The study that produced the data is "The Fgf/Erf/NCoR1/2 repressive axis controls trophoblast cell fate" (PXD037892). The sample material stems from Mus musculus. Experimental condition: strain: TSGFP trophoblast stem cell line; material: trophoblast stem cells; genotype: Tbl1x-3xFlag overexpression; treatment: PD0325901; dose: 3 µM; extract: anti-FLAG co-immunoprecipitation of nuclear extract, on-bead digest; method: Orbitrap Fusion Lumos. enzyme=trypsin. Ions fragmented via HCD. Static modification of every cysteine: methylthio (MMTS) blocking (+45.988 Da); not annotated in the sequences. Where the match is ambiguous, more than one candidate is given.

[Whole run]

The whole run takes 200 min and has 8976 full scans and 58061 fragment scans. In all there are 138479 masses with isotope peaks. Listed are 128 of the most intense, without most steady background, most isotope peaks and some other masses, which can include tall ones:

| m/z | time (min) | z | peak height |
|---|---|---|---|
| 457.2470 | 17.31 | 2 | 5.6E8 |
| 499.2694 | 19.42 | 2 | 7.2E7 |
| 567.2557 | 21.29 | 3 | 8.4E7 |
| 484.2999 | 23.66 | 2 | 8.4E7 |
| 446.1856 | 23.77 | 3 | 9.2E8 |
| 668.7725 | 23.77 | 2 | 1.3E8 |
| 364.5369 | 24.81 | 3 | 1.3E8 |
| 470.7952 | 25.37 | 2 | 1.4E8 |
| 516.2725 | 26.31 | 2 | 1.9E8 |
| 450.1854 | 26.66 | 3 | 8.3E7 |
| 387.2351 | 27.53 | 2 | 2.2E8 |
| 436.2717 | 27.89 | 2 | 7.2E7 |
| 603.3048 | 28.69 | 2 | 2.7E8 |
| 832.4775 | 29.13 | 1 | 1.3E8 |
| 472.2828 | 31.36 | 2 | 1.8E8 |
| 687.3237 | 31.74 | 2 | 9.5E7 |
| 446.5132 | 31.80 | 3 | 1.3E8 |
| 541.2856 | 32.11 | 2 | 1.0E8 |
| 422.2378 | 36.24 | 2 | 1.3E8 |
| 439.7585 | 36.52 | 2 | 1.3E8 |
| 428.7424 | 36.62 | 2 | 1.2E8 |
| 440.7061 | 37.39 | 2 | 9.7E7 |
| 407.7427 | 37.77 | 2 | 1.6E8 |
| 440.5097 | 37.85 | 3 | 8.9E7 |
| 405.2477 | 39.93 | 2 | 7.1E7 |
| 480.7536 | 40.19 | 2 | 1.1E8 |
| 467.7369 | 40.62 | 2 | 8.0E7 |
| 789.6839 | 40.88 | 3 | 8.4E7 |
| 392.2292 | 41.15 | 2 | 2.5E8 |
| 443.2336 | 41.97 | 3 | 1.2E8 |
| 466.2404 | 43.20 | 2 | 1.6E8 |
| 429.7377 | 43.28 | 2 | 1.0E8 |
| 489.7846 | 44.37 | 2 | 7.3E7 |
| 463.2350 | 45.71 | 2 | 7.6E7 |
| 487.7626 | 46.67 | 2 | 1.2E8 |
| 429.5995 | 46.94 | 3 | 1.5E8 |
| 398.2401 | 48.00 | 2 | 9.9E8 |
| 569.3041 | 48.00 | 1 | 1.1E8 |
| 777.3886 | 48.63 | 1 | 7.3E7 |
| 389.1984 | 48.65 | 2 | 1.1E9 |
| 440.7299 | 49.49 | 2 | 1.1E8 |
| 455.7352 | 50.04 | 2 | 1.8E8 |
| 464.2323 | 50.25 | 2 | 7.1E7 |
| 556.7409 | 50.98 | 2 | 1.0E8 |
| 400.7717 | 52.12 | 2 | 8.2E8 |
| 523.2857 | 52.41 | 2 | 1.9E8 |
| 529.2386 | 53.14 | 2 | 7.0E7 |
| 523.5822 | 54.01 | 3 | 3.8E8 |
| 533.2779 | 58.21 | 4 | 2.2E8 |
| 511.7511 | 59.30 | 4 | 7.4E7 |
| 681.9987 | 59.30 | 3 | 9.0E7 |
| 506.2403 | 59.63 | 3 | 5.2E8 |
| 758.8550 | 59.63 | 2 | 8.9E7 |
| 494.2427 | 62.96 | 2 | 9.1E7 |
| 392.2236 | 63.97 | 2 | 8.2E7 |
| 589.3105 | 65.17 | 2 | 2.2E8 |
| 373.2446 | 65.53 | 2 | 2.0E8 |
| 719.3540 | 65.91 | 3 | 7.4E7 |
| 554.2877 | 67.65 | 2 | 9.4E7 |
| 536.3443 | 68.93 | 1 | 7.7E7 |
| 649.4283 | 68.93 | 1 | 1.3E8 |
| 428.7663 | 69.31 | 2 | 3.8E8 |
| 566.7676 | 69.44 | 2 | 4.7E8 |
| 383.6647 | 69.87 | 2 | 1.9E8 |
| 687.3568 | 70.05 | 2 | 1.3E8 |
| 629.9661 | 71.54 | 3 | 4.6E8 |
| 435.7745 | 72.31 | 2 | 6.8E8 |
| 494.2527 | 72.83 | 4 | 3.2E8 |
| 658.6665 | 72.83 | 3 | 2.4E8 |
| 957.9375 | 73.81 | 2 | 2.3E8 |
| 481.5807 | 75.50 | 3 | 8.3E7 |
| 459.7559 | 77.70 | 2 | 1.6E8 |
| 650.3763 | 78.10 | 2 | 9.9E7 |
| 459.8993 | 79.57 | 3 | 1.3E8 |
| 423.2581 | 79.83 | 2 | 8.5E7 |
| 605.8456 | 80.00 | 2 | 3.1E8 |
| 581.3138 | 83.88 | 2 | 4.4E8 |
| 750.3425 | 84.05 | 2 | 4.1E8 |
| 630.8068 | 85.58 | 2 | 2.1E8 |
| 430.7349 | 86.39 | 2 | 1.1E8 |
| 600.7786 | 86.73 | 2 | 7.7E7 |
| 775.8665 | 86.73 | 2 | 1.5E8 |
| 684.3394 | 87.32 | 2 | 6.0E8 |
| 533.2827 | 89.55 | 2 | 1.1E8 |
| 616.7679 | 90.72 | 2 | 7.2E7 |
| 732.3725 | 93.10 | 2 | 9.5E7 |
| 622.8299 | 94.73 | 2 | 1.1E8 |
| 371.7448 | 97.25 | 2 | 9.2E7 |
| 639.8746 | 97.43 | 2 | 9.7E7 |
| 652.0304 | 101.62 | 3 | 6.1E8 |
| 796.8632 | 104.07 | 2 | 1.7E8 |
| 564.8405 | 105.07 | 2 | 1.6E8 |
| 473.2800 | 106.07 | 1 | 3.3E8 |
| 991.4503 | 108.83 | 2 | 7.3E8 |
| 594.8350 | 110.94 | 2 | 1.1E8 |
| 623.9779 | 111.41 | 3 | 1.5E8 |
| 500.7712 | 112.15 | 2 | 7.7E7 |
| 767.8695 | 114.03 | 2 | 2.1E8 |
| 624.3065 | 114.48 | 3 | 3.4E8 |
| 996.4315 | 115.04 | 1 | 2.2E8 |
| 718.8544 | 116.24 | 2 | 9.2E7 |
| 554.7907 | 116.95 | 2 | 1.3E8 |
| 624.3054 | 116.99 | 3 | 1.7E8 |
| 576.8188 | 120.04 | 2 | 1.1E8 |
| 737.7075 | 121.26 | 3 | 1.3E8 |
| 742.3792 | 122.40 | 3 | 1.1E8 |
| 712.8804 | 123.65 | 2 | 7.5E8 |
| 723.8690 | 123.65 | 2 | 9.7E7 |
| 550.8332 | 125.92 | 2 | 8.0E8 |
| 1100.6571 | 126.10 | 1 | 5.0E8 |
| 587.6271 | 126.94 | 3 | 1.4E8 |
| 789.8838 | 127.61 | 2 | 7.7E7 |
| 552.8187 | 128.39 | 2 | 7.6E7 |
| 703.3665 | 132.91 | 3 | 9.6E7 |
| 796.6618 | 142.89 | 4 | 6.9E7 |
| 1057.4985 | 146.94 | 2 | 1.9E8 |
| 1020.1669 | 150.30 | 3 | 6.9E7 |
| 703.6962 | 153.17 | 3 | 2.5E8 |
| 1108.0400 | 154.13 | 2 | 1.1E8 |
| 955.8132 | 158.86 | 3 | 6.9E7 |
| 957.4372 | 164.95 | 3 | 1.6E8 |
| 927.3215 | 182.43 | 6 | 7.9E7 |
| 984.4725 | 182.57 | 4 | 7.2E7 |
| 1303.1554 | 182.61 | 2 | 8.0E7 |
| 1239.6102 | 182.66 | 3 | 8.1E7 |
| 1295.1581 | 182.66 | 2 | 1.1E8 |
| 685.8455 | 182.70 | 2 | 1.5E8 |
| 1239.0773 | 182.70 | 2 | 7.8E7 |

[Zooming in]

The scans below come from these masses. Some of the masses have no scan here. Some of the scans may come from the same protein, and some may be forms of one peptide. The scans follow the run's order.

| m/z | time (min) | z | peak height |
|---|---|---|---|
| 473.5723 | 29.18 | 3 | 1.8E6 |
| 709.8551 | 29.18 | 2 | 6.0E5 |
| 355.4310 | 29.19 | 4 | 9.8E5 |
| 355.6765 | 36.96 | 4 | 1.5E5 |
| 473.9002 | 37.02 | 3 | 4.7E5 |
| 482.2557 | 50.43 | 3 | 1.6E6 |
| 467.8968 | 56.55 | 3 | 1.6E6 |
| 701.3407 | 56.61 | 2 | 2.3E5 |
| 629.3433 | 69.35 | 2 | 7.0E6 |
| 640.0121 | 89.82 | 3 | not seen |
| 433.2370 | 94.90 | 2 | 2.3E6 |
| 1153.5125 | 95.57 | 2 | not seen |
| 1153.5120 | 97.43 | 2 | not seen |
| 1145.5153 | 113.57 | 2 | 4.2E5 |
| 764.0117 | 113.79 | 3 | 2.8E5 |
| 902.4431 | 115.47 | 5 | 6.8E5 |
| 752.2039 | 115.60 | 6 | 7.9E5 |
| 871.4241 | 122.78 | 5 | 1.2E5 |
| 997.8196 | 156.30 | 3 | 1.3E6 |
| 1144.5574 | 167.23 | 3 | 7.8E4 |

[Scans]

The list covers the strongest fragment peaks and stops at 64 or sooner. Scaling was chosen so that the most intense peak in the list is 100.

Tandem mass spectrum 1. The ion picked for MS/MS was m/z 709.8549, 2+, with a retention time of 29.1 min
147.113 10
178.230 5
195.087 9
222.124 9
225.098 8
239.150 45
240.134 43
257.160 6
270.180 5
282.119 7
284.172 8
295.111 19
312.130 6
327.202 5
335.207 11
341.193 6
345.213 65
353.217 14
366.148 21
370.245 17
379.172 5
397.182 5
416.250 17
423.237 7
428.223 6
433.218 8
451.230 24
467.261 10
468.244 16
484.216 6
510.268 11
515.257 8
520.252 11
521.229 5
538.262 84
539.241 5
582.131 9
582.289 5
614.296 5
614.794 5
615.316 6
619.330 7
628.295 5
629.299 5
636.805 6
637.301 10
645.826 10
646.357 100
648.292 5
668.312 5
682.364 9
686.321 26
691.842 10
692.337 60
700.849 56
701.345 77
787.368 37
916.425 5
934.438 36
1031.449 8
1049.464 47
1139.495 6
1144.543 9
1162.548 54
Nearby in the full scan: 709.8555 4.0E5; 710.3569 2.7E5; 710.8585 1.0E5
Marked peaks:
147.113  y1
195.087  internal GH
239.150  b2-18
240.134  b2-17
257.160  b2
282.119  internal SGH
284.172  y2
341.193  y3
353.217  b3-17
370.245  b3
428.223  y4
467.261  b4-18
468.244  b4-17
515.257  y5
615.316  b5-17
629.299  y6
636.805  b12(2+)
645.826  y12(2+)
668.312  y7-18
686.321  y7
700.849  prec-18(2+)
701.345  prec-17(2+)
787.368  y8
916.425  y9-18
934.438  y9
1031.449  y10-18
1049.464  y10
1144.543  y11-18
1162.548  y11
First choice: QKLDFTGNSSGHK
Confidence in the match: near certain
Alternative assignments: none found
From: Proliferation marker protein Ki-67 (Mki67, E9PVX6)

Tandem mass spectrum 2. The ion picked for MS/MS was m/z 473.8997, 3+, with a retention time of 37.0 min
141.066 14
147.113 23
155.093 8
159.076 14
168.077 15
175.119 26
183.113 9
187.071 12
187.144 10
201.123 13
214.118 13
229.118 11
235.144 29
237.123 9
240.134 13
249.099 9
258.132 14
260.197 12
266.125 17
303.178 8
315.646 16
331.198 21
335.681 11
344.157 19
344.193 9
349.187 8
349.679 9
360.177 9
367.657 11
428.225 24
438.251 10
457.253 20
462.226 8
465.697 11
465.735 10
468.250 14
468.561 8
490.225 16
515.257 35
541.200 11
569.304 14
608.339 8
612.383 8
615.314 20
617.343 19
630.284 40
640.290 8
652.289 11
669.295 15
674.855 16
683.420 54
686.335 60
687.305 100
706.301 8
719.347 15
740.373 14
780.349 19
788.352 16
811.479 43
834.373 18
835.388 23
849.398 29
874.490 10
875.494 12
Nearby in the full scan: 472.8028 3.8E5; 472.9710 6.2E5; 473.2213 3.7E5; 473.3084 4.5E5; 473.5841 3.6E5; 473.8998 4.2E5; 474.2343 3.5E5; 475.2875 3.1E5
Against scan 1, this peptide measures about 0.98 Da heavier. The peaks in common include scan 1's y1, y4 and y5. Moved by the same mass: that scan's y6 to 630.284, y7 to 687.305, y8 to 788.352.
Marked peaks:
147.113  y1
240.134  b2-17
258.132  y5(2+)
315.646  y6(2+)
344.157  y7(2+)
428.225  y4
468.250  b4-17
515.257  y5
615.314  b5-17
630.284  y6
669.295  y7-18
687.305  y7
788.352  y8
First choice: QKLDFTGN[+0.9840]SSGHK
Confidence in the match: near certain
Alternative assignments: none found
From: Proliferation marker protein Ki-67 (Mki67, E9PVX6)

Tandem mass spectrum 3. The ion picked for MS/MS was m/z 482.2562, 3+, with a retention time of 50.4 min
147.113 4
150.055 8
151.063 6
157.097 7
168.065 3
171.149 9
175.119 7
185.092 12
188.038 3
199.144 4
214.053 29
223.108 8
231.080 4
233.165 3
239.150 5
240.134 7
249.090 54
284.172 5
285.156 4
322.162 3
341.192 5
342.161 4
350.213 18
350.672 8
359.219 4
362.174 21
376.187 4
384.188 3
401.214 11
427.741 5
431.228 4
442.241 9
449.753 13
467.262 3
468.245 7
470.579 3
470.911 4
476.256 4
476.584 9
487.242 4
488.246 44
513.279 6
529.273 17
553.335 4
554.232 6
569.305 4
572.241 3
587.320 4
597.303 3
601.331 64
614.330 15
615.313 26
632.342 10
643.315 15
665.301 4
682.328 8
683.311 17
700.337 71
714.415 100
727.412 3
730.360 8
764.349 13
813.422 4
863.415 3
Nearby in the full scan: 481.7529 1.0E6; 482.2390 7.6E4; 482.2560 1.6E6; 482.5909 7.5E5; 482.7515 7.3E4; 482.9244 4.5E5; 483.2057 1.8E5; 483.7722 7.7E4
Marked peaks:
147.113  y1
239.150  b2-18
240.134  b2-17
284.172  y2
285.156  internal IGN
322.162  y6(2+)
341.192  y3
342.161  y7-17(2+)
350.672  y7(2+)
376.187  internal LDF
442.241  y4
467.262  b4-18
468.245  b4-17
476.256  prec-18(3+)
476.584  prec-17(3+)
529.273  y5
614.330  b5-18
615.313  b5-17
632.342  b5
643.315  y6
682.328  y7-18
683.311  y7-17
700.337  y7
727.412  b6-18
813.422  y8
First choice: QKLDFIGNSTGHK
Confidence in the match: near certain
Alternative assignments: none found
From: Proliferation marker protein Ki-67 (Mki67, E9PVX6)
Likely co-fragmented peptide: TM[+15.9949]IISPER, 2+, precursor 481.75. Ions: y1 175.119, b2 249.090, b3 362.174, y3 401.214, y4 488.246, y5 601.331, y6 714.415

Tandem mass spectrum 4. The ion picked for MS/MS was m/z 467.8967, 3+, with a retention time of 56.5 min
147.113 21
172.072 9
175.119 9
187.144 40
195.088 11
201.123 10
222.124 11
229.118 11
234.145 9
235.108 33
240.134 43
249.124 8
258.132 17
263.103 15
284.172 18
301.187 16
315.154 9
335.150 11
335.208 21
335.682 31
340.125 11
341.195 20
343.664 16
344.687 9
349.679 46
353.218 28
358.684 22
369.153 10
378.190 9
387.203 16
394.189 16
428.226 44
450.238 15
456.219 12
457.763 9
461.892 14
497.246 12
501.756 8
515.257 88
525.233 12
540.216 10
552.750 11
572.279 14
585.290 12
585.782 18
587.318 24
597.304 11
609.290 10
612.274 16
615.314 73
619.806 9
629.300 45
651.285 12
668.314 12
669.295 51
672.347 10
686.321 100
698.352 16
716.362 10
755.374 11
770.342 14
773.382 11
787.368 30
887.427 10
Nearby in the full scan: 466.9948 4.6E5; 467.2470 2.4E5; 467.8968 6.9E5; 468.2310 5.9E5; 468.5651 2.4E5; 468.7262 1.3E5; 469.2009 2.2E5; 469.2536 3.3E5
Compared with scan 1, this peptide measures about 17.03 Da lighter. Recurring here: scan 1's y1, y2, y3, y4, y5, y6, y7 and y8. Shifted by that mass: that scan's b2 to 240.134, b3 to 353.218.
Marked peaks:
147.113  y1
172.072  internal GN
195.088  internal GH
201.123  internal LD-28
222.124  b2-18
229.118  internal LD
235.108  internal DF-28
240.134  b2
249.124  y5-18(2+)
258.132  y5(2+)
263.103  internal DF
284.172  y2
315.154  y6(2+)
335.150  y7-17(2+)
335.208  b3-18
341.195  y3
343.664  y7(2+)
349.679  b6-18(2+)
353.218  b3
358.684  b6(2+)
369.153  internal SSGH
378.190  b7-18(2+)
394.189  y8(2+)
428.226  y4
450.238  b4-18
461.892  prec-18(3+)
497.246  y5-18
515.257  y5
525.233  y10(2+)
587.318  a5
597.304  b5-18
612.274  y6-17
615.314  b5
629.300  y6
668.314  y7-18
669.295  y7-17
686.321  y7
698.352  b6-18
716.362  b6
755.374  b7-18
770.342  y8-17
773.382  b7
787.368  y8
887.427  b8
First choice: [-17.0265]-QKLDFTGNSSGHK
Confidence in the match: near certain
Alternative assignments: none found
From: Proliferation marker protein Ki-67 (Mki67, E9PVX6)

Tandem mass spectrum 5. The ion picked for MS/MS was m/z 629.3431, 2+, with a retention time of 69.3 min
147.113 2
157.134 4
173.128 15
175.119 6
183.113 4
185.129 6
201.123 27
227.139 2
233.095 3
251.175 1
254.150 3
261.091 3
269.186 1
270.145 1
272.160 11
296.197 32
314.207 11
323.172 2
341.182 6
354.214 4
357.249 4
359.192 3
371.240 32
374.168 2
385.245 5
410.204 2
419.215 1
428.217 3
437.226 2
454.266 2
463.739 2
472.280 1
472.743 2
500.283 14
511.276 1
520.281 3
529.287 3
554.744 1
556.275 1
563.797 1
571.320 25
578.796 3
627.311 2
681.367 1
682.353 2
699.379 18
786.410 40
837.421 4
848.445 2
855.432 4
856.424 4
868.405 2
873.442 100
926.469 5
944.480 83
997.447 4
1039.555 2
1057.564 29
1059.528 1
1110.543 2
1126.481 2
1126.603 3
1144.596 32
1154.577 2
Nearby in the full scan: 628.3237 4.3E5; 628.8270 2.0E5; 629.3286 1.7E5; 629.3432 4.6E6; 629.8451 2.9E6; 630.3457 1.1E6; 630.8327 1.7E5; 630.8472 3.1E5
Marked peaks:
157.134  internal LA-28
173.128  a2
175.119  y1
183.113  b2-18
185.129  internal LA
201.123  b2
254.150  internal SLA-18
272.160  internal SLA
296.197  b3-18
314.207  b3
354.214  y3-17
357.249  a4
359.192  internal SLAS
371.240  y3
374.168  internal ASSQ
385.245  b4
428.217  y8-18(2+)
437.226  y8(2+)
454.266  b5-18
463.739  y9-18(2+)
472.280  b5
472.743  y9(2+)
500.283  y4
520.281  y10-18(2+)
529.287  y10(2+)
563.797  y11-18(2+)
571.320  y5
681.367  y6-18
682.353  y6-17
699.379  y6
786.410  y7
855.432  y8-18
856.424  y8-17
873.442  y8
926.469  y9-18
944.480  y9
1039.555  y10-18
1057.564  y10
1144.596  y11
First choice: ISLASSQAEPVR
Confidence in the match: near certain
Alternative assignments: none found
From: Proliferation marker protein Ki-67 (Mki67, E9PVX6)

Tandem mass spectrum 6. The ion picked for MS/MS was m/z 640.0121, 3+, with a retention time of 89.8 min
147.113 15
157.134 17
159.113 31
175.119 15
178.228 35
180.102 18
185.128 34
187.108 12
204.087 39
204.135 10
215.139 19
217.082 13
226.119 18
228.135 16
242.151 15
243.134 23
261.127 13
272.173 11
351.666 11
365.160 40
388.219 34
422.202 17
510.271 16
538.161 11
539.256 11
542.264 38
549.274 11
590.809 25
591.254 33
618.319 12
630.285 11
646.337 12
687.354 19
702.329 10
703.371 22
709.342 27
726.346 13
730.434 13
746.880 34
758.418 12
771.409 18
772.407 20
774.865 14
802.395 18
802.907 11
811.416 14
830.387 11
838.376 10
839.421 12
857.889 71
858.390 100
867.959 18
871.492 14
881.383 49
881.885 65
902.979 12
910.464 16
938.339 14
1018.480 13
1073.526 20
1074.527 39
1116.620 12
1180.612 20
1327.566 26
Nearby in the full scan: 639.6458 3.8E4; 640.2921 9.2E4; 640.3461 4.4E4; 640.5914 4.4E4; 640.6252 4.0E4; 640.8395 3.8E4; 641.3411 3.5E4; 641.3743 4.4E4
Marked peaks:
147.113  y1
157.134  a2
185.128  b2
388.219  y4-64
549.274  y5
590.809  y11(2+)
646.337  y12-17(2+)
703.371  y13(2+)
746.880  y14(2+)
802.395  y15-17(2+)
902.979  y17(2+)
1116.620  y11-64
1180.612  y11
First choice: IALQSPQPGHIINPASM[+15.9949]K
Confidence in the match: very likely
Alternative assignments: none found
From: Proliferation marker protein Ki-67 (Mki67, E9PVX6)

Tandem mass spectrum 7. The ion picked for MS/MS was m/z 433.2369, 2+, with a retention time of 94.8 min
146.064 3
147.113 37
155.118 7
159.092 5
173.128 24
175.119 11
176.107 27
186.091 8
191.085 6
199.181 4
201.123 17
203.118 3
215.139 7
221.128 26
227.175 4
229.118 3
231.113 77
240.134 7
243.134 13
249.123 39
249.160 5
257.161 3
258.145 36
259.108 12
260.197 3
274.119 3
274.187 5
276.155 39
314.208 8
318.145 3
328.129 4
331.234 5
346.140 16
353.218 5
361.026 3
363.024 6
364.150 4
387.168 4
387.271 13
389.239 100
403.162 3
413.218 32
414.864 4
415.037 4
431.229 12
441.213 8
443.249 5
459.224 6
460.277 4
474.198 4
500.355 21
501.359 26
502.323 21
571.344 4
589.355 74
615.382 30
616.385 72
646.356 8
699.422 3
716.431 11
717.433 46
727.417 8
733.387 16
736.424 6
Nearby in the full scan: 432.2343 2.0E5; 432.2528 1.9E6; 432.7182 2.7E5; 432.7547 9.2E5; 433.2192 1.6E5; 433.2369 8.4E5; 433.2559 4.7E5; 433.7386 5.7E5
Marked peaks:
147.113  y1
249.123  a2
258.145  y2-18
259.108  b2-18
276.155  y2
314.208  internal SIL
346.140  b3-18
364.150  b3
389.239  y3
443.249  internal SILE
459.224  b4-18
502.323  y4
571.344  y5-18
589.355  y5
736.424  y6
First choice: EFSILEK
Confidence in the match: near certain
Alternative assignments: none found
From: Proliferation marker protein Ki-67 (Mki67, E9PVX6)

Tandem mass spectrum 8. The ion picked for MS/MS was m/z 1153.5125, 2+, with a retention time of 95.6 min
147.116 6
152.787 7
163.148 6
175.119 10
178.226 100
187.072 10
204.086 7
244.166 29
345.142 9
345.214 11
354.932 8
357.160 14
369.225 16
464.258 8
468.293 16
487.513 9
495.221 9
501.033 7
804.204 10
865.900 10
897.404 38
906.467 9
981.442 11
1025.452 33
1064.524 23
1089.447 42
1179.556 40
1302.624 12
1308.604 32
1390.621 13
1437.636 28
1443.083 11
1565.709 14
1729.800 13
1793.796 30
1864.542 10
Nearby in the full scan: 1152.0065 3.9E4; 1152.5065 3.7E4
Marked peaks:
187.072  b2
244.166  y2
345.142  b4
345.214  y3
357.160  internal PMQ
495.221  b6-18
897.404  y16(2+)
906.467  y8
981.442  y18(2+)
1064.524  y10
1179.556  y11
1308.604  y12
1437.636  y13
1565.709  y14
1729.800  y16-64
1793.796  y16
First choice: DAGTPAPMQEEN[+0.9840]GTTAIM[+15.9949]ETPK
Confidence in the match: near certain
Alternative assignments: none found
From: Proliferation marker protein Ki-67 (Mki67, E9PVX6)

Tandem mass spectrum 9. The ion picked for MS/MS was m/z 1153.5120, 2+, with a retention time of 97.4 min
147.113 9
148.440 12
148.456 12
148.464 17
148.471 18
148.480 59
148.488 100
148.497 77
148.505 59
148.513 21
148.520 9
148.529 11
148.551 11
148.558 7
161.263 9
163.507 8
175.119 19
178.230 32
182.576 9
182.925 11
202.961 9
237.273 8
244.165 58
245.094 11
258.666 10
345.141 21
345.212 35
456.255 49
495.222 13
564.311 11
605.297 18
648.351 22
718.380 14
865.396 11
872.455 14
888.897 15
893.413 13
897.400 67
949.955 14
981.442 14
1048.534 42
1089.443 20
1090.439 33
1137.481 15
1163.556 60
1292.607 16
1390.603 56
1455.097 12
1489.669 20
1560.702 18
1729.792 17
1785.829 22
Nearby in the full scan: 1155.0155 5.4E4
Same precursor as scan 8, but 2 min later. A modification may sit on another residue here, which would move the fragments between the two sites. The peaks in common include scan 8's b4, y2, y3, y16(2+) and y18(2+).
Marked peaks:
147.113  y1
244.165  y2
345.141  b4
345.212  y3
495.222  b6-18
605.297  y5
718.380  y6
865.396  y16-64(2+)
872.455  y8-18
897.400  y16(2+)
981.442  y18(2+)
1048.534  y10
1163.556  y11
1292.607  y12
1729.792  y16-64
First choice: DAGTPAPM[+15.9949]QEEN[+0.9840]GTTAIMETPK
Confidence in the match: very likely
Alternative assignments: none found
From: Proliferation marker protein Ki-67 (Mki67, E9PVX6)

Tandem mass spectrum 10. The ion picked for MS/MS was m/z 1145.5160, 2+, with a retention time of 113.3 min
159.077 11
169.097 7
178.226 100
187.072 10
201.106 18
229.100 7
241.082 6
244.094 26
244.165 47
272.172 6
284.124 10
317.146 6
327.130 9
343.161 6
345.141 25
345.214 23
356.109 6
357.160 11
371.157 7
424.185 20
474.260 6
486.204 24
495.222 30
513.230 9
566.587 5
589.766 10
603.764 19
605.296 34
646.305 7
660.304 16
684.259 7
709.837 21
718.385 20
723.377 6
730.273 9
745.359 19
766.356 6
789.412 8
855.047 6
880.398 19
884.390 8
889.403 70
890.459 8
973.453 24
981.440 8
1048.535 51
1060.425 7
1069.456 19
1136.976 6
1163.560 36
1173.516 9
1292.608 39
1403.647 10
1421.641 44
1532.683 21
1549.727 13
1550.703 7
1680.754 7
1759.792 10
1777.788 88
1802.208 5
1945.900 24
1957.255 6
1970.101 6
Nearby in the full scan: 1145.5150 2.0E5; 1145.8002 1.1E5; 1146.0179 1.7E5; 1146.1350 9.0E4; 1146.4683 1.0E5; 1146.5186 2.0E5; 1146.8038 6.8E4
Compared with scan 9, this peptide measures about 15.99 Da lighter. The peaks in common include that scan's b4, y2, y3, y5, y6, y10, y11 and y12. Shifted by that mass, divided by the ion's charge: that scan's y16(2+) to 889.403, y18(2+) to 973.453.
Marked peaks:
159.077  a2
169.097  internal PA
187.072  b2
201.106  internal PM-28
229.100  internal PM
244.094  b3
244.165  y2
317.146  a4
327.130  b4-18
345.141  b4
345.214  y3
357.160  internal PMQ
424.185  b5-18
474.260  y4
486.204  internal PMQE
495.222  b6-18
513.230  b6
605.296  y5
718.385  y6
730.273  internal PMQEEN[+0.9840]
766.356  y14-18(2+)
789.412  y7
880.398  y16-18(2+)
889.403  y16(2+)
890.459  y8
973.453  y18(2+)
1048.535  y10
1163.560  y11
1292.608  y12
1403.647  y13-18
1421.641  y13
1532.683  y14-17
1549.727  y14
1680.754  y15
1759.792  y16-18
1777.788  y16
1945.900  y18
First choice: DAGTPAPMQEEN[+0.9840]GTTAIMETPK
Confidence in the match: near certain
Alternative assignments: none found
From: Proliferation marker protein Ki-67 (Mki67, E9PVX6)

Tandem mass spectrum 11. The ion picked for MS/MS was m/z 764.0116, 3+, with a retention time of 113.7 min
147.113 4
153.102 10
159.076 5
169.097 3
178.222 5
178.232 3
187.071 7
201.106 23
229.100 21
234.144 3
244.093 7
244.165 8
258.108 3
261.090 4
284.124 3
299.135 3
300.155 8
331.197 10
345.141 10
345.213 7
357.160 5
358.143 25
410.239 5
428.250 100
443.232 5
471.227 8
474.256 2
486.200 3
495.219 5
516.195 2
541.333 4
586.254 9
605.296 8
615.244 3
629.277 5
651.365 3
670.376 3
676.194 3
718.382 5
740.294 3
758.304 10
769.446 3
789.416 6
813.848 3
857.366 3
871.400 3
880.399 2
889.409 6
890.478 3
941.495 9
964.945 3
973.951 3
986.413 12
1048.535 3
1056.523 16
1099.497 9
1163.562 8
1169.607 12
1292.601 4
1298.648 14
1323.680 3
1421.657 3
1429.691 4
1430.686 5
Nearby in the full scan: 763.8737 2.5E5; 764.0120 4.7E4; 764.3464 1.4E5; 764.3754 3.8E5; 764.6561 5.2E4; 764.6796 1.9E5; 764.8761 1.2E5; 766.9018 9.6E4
Same neutral mass as scan 10, at another charge and at about the same time. Shared peaks include that scan's y5, y6, y7, y10, y11, y12, y13 and y16(2+).
Marked peaks:
147.113  y1
159.076  a2
187.071  b2
244.093  b3
244.165  y2
345.141  b4
345.213  y3
357.160  internal PMQ
474.256  y4
486.200  internal PMQE
495.219  b6-18
605.296  y5
615.244  internal PMQEE
718.382  y6
789.416  y7
880.399  y16-18(2+)
889.409  y16(2+)
1048.535  y10
1163.562  y11
1292.601  y12
1421.657  y13
First choice: DAGTPAPMQEEN[+0.9840]GTTAIMETPK
Confidence in the match: near certain
Alternative assignments: none found
From: Proliferation marker protein Ki-67 (Mki67, E9PVX6)

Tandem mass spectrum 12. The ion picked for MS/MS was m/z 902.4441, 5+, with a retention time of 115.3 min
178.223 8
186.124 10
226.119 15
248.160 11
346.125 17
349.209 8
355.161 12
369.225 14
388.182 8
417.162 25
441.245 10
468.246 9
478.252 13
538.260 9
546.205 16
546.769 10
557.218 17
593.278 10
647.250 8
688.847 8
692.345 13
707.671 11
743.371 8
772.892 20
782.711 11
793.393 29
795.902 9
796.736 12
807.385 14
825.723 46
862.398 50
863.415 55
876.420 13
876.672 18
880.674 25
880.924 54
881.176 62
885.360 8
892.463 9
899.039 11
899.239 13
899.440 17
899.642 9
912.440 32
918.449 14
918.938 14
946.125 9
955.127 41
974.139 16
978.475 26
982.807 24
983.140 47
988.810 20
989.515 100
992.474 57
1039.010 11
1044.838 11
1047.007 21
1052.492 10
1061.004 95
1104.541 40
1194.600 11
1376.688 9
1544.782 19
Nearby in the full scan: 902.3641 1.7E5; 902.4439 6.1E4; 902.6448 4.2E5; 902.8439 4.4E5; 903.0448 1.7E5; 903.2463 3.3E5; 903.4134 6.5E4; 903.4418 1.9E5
Marked peaks:
186.124  internal GK
226.119  internal PQ
248.160  y2
346.125  internal DET
349.209  y3
355.161  internal PQE
388.182  internal SGKD
441.245  internal PASGK
468.246  internal PQEL
478.252  y4
538.260  b9-17(2+)
546.769  b9(2+)
593.278  y5
688.847  y13(2+)
692.345  y6
707.671  b18(3+)
743.371  internal PQELFQ
772.892  y15(2+)
782.711  b20(3+)
793.393  y7
796.736  y22(3+)
807.385  b7
825.723  b21(3+)
862.398  b15(2+)
863.415  b22(3+)
892.463  y8
899.039  prec-17(5+)
899.239  prec-17(5+) M+1
899.440  prec-17(5+) M+2
899.642  prec-17(5+) M+3
912.440  b23(3+)
918.938  b16(2+)
955.127  b24(3+)
988.810  b25(3+)
989.515  y9
992.474  b17(2+)
1044.838  b27(3+)
1052.492  b18-17(2+)
1061.004  b18(2+)
1104.541  y10
1194.600  y22(2+)
1376.688  y13
1544.782  y15
First choice: RQQGAHEERPQFSGDLFHPQELFQTPASGKDPVTVDETTK
Confidence in the match: near certain
Alternative assignments: none found
From: Proliferation marker protein Ki-67 (Mki67, E9PVX6)

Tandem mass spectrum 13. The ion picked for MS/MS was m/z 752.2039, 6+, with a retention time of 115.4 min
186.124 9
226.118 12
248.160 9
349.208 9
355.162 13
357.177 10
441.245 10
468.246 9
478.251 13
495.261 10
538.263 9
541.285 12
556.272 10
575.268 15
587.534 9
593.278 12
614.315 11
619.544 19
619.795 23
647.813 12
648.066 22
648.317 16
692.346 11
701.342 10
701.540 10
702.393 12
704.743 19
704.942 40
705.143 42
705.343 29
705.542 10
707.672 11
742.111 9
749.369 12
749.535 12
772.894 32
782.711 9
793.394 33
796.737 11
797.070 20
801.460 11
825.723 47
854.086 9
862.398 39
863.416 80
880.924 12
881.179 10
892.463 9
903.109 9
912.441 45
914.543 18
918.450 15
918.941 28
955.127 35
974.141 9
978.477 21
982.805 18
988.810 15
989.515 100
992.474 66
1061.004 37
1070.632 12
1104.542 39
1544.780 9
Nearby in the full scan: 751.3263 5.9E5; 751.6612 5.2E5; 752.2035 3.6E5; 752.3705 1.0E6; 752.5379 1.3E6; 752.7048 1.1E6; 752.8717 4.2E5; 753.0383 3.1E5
Same neutral mass as scan 12, at another charge and at about the same time. The peaks in common include scan 12's y6, y7, y8, y9, y10, y15, y15(2+) and y22(3+).
Marked peaks:
186.124  internal GK
226.118  internal PQ
248.160  y2
349.208  y3
355.162  internal PQE
357.177  internal TPAS
441.245  internal PASGK
468.246  internal PQEL
478.251  y4
495.261  y9(2+)
541.285  b5
556.272  internal PASGKD
575.268  b15(3+)
593.278  y5
692.346  y6
707.672  b18(3+)
749.369  prec-17(6+)
749.535  prec-17(6+) M+1
772.894  y15(2+)
782.711  b20(3+)
793.394  y7
796.737  y22(3+)
797.070  y22(3+) M+1
825.723  b21(3+)
862.398  b15(2+)
863.416  b22(3+)
892.463  y8
912.441  b23(3+)
918.941  b16(2+)
955.127  b24(3+)
988.810  b25(3+)
989.515  y9
992.474  b17(2+)
1061.004  b18(2+)
1104.542  y10
1544.780  y15
First choice: RQQGAHEERPQFSGDLFHPQELFQTPASGKDPVTVDETTK
Confidence in the match: near certain
Alternative assignments: none found
From: Proliferation marker protein Ki-67 (Mki67, E9PVX6)
Likely co-fragmented peptide: NGNFGVLVATNVAAR, 2+, precursor 751.91. Ions: y7 702.393, y8 801.460, y9 914.543, y11 1070.632

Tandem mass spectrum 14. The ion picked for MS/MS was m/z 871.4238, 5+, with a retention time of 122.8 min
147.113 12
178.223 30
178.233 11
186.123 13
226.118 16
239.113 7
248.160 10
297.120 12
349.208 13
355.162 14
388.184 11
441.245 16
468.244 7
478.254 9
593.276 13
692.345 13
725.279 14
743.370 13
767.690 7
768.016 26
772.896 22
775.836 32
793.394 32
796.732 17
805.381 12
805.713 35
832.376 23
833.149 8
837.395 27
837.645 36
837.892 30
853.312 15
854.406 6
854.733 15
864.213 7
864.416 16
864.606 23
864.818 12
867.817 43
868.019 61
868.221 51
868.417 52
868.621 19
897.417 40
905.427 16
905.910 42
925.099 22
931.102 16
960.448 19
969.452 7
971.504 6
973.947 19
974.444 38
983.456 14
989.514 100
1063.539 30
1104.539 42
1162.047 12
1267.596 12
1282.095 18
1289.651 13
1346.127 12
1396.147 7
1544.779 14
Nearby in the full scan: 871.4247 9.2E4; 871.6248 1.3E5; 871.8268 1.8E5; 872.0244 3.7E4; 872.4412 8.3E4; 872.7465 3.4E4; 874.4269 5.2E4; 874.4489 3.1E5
Marked peaks:
147.113  y1
186.123  internal GK
226.118  internal PQ
239.113  b2-18
248.160  y2
297.120  b3-17
349.208  y3
355.162  internal PQE
388.184  internal SGKD
441.245  internal PASGK
468.244  internal PQEL
478.254  y4
593.276  y5
692.345  y6
743.370  internal PQELFQ
772.896  y15(2+)
775.836  b14-17(2+)
793.394  y7
796.732  y22(3+)
832.376  b15-17(2+)
867.817  prec-17(5+)
868.019  prec-17(5+) M+1
868.221  prec-17(5+) M+2
868.417  prec-17(5+) M+3
905.427  b16-18(2+)
905.910  b16-17(2+)
971.504  y9-18
973.947  b17-18(2+)
974.444  b17-17(2+)
989.514  y9
1104.539  y10
1289.651  y12
1396.147  b24-17(2+)
1544.779  y15
First choice: QQGAHEERPQFSGDLFHPQELFQTPASGKDPVTVDETTK picked at isotope +1
Confidence in the match: very likely
Alternative assignments: none found
From: Proliferation marker protein Ki-67 (Mki67, E9PVX6)

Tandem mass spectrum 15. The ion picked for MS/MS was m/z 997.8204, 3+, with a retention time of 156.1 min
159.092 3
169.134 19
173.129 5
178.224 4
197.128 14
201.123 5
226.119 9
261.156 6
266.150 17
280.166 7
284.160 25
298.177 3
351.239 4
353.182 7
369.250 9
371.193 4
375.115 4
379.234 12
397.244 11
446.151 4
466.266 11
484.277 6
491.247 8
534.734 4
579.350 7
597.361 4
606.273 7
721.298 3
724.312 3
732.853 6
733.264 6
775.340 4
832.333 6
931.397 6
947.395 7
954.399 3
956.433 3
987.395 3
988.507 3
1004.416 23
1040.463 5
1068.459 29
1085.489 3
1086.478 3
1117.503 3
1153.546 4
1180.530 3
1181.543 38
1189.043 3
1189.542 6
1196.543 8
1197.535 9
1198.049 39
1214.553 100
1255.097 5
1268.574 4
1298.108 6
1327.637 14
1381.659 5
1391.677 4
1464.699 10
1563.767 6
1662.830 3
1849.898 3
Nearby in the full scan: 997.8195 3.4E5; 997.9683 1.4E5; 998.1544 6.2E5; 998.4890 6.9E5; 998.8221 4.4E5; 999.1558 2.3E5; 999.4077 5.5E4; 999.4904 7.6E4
Marked peaks:
169.134  internal PV-28
173.129  a2
197.128  internal PV
201.123  b2
226.119  internal PQ
261.156  y2
266.150  internal SPV-18
280.166  b3-18
284.160  internal SPV
298.177  b3
369.250  a4
371.193  internal SPVS
375.115  internal PQC
379.234  b4-18
397.244  b4
446.151  internal PQCA
466.266  b5-18
484.277  b5
491.247  y4
579.350  b6-18
597.361  b6
606.273  y5
721.298  y6
732.853  y13(2+)
832.333  y7-18
947.395  y8
987.395  y9-17
1004.416  y9
1085.489  y20(2+)
1117.503  y10
1189.043  y22-18(2+)
1189.542  y22-17(2+)
1196.543  y11-18
1197.535  y11-17
1198.049  y22(2+)
1214.553  y11
1298.108  y24(2+)
1327.637  y12
1464.699  y13
1563.767  y14
1662.830  y15
First choice: ISPVSLPQCATGEVVHIPIGPEDDTENK
Confidence in the match: near certain
Alternative assignments: none found
From: Proliferation marker protein Ki-67 (Mki67, E9PVX6)

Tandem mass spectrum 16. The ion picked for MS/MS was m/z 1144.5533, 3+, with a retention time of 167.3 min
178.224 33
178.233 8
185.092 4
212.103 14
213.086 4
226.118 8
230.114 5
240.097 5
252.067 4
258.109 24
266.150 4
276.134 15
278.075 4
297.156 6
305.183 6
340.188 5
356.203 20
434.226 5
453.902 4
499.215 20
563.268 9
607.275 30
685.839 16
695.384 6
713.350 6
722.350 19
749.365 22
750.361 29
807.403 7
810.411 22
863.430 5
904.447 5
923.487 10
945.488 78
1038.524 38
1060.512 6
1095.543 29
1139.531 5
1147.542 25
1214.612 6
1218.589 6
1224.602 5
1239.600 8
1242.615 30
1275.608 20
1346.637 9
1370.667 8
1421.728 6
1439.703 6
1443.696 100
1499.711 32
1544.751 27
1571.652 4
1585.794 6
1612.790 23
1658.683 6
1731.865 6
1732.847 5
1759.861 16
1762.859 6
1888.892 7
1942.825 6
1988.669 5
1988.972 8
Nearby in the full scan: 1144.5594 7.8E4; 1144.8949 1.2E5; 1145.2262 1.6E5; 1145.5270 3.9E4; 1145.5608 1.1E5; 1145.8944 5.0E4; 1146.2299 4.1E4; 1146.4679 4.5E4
Marked peaks:
185.092  internal DP-28
212.103  internal QT-18
213.086  internal DP
226.118  internal QP
230.114  internal QT
240.097  internal QE-18
258.109  internal QE
276.134  internal FQ
297.156  internal AQP
305.183  y3
340.188  internal PLE
356.203  b3
434.226  y4
499.215  internal PAGASD
563.268  y5
685.839  b12(2+)
695.384  b6
713.350  y15-18(2+)
722.350  y15(2+)
749.365  y7
750.361  b13(2+)
810.411  b7
923.487  b8
945.488  y9
1038.524  b9
1060.512  y10
1095.543  b10
1147.542  y11
1214.612  a11
1218.589  y12
1224.602  b11-18
1242.615  b11
1275.608  y13
1346.637  y14
1370.667  b12
1443.696  y15
1499.711  b13
1544.751  y16
1612.790  b14
1731.865  a15
1759.861  b15
1988.972  b17
First choice: RAQPLEDLDGFQELFQTPAGASDPVSVEESAK
Confidence in the match: near certain
Alternative assignments: none found
From: Proliferation marker protein Ki-67 (Mki67, E9PVX6)

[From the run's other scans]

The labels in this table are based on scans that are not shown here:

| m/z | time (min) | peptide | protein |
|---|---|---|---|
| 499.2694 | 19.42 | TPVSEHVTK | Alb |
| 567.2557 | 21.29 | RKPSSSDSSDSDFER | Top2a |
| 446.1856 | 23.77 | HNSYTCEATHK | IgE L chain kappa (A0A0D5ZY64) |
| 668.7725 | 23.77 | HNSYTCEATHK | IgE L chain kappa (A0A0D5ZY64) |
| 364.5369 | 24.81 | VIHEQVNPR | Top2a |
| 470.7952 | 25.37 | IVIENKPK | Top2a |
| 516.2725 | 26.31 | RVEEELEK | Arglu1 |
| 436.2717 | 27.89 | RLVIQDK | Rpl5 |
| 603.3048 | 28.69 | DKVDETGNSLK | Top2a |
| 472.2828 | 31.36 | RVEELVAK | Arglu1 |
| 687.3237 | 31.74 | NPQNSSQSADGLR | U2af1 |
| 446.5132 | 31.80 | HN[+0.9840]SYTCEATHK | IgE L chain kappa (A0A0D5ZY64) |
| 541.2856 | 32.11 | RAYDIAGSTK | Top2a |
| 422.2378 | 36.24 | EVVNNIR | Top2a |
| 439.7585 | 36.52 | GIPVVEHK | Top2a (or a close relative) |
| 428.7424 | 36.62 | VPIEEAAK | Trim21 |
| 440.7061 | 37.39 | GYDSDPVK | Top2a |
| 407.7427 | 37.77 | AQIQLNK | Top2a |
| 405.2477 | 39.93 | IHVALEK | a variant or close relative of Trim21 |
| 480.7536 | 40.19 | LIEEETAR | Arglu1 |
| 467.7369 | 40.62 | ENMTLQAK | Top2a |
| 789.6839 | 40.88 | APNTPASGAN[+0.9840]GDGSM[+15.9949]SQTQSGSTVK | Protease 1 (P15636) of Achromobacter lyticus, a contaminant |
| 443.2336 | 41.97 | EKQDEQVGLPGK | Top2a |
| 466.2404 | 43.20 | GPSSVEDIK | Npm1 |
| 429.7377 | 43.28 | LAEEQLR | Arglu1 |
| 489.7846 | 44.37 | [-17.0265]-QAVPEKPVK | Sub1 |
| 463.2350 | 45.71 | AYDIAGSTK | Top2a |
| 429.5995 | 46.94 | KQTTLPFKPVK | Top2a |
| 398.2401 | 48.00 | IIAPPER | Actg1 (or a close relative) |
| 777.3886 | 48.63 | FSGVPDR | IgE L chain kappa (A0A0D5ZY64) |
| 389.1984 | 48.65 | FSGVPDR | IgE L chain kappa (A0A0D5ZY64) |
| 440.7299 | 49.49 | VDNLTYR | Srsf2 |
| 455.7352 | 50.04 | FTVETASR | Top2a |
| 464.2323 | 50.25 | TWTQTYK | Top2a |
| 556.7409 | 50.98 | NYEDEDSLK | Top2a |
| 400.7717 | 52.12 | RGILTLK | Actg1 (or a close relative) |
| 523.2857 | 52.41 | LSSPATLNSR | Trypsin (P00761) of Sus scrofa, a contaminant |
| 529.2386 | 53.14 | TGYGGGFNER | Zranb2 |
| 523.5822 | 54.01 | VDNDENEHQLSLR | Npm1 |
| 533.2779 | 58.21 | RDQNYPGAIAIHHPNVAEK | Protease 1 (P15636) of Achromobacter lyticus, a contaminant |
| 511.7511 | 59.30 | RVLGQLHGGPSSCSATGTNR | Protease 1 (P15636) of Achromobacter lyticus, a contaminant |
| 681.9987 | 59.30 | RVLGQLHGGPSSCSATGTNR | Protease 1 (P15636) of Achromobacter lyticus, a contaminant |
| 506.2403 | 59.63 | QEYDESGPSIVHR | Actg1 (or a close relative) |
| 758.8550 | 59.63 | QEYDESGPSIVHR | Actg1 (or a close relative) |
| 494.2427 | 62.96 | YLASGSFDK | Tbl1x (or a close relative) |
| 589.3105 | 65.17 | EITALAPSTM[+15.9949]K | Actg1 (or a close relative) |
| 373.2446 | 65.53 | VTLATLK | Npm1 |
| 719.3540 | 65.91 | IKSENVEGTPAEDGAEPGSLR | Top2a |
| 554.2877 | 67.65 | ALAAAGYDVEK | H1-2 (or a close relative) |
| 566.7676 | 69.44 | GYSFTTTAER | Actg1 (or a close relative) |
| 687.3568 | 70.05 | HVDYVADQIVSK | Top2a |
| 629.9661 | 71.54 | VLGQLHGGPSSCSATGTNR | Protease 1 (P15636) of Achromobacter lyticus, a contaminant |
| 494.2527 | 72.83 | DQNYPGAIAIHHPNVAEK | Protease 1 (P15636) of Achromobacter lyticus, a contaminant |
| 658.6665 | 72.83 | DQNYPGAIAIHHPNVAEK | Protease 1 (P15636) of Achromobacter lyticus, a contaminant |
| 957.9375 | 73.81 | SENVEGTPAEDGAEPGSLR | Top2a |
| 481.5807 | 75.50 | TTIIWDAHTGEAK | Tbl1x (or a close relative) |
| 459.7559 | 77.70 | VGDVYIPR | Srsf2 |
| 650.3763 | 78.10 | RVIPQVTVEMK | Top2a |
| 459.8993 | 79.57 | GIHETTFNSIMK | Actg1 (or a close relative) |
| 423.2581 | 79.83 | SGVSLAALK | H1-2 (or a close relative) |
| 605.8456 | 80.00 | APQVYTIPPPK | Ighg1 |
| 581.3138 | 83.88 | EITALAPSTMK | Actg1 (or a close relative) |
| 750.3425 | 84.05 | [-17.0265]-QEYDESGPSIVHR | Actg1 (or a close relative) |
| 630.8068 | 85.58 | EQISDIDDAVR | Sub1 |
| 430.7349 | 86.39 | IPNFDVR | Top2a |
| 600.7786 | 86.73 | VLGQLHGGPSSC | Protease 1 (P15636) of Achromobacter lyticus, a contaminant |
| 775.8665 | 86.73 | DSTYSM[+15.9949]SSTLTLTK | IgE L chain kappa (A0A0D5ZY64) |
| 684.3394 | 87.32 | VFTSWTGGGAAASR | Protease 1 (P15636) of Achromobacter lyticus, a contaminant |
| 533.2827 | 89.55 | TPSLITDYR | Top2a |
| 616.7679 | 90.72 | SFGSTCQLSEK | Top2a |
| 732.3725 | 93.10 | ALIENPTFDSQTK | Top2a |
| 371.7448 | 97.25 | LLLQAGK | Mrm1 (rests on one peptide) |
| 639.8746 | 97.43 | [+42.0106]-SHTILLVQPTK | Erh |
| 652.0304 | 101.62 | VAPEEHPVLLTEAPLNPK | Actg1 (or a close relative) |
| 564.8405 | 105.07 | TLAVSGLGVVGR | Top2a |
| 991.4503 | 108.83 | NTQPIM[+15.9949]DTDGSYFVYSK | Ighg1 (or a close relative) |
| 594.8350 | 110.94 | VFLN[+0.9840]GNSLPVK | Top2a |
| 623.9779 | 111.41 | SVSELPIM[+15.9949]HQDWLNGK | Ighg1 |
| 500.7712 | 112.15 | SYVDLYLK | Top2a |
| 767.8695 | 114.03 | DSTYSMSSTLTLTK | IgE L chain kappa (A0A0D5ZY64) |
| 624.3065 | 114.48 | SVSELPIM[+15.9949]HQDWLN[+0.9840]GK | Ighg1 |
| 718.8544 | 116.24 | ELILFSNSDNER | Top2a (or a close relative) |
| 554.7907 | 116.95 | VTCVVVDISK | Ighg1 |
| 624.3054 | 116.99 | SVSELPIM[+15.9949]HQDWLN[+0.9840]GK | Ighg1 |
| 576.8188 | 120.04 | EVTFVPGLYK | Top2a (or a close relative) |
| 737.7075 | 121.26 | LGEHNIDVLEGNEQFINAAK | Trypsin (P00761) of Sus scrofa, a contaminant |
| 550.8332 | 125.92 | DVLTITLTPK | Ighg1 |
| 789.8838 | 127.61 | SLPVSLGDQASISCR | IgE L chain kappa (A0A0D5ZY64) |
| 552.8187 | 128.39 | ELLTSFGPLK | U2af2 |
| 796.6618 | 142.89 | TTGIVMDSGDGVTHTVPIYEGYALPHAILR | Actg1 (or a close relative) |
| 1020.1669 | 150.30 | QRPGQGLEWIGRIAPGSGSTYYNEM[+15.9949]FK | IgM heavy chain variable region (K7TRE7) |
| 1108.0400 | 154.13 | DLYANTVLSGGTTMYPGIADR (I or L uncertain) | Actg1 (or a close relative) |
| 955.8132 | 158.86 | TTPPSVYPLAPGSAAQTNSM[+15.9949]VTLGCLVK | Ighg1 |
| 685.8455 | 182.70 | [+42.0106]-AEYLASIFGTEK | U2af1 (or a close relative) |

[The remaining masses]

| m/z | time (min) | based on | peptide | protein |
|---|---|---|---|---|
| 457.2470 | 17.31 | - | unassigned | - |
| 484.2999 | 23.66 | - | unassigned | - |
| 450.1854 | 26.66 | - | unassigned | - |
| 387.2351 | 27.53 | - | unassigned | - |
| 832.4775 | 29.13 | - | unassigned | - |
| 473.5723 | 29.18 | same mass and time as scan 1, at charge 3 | QKLDFTGNSSGHK | Mki67 |
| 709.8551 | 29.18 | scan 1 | QKLDFTGNSSGHK | Mki67 |
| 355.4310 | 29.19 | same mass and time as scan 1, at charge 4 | QKLDFTGNSSGHK | Mki67 |
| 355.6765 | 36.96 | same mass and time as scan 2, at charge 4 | QKLDFTGN[+0.9840]SSGHK | Mki67 |
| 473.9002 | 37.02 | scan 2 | QKLDFTGN[+0.9840]SSGHK | Mki67 |
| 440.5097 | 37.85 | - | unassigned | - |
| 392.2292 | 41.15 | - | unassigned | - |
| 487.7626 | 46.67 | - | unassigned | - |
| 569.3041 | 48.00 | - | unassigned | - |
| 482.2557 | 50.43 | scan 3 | QKLDFIGNSTGHK | Mki67 |
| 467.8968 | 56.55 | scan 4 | [-17.0265]-QKLDFTGNSSGHK | Mki67 |
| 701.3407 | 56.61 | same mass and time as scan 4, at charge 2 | [-17.0265]-QKLDFTGNSSGHK | Mki67 |
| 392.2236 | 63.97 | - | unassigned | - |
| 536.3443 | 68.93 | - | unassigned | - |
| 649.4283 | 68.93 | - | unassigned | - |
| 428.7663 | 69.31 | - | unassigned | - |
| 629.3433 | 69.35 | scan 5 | ISLASSQAEPVR | Mki67 |
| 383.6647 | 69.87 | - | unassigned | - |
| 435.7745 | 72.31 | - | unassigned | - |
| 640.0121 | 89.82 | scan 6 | IALQSPQPGHIINPASM[+15.9949]K | Mki67 |
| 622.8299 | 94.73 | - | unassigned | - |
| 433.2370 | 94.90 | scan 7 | EFSILEK | Mki67 |
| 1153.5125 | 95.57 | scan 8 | DAGTPAPMQEEN[+0.9840]GTTAIM[+15.9949]ETPK | Mki67 |
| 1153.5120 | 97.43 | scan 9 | DAGTPAPM[+15.9949]QEEN[+0.9840]GTTAIMETPK | Mki67 |
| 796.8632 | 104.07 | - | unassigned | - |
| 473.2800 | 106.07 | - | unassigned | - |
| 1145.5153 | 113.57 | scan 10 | DAGTPAPMQEEN[+0.9840]GTTAIMETPK | Mki67 |
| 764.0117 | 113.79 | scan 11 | DAGTPAPMQEEN[+0.9840]GTTAIMETPK | Mki67 |
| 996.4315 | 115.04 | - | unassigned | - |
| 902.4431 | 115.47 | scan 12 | RQQGAHEERPQFSGDLFHPQELFQTPASGKDPVTVDETTK | Mki67 |
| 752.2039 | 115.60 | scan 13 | RQQGAHEERPQFSGDLFHPQELFQTPASGKDPVTVDETTK | Mki67 |
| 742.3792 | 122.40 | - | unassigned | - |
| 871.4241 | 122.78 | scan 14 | QQGAHEERPQFSGDLFHPQELFQTPASGKDPVTVDETTK picked at isotope +1 | Mki67 |
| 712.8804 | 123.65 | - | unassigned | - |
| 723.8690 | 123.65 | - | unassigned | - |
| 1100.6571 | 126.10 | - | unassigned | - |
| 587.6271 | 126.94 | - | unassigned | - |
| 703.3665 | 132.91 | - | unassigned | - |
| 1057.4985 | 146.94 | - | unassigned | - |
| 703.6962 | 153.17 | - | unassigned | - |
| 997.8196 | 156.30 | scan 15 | ISPVSLPQCATGEVVHIPIGPEDDTENK | Mki67 |
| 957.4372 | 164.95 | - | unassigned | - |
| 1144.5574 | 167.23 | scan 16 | RAQPLEDLDGFQELFQTPAGASDPVSVEESAK | Mki67 |
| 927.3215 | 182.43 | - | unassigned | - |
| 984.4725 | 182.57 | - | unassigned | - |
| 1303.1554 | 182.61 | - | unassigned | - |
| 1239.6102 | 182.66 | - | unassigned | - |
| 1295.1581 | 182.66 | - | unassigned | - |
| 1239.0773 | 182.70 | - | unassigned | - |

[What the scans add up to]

- Scans 1, 2, 3, 4, 5, 6, 7, 8, 9, 10, 11, 12, 13, 14, 15 and 16: 10 peptides of Proliferation marker protein Ki-67 (Mki67, E9PVX6). These scans cover residues 1733-1760, 1781-1838, 1851-1857, 1865-1899, 1908-1951 and 2008-2020 of its 3177 residues.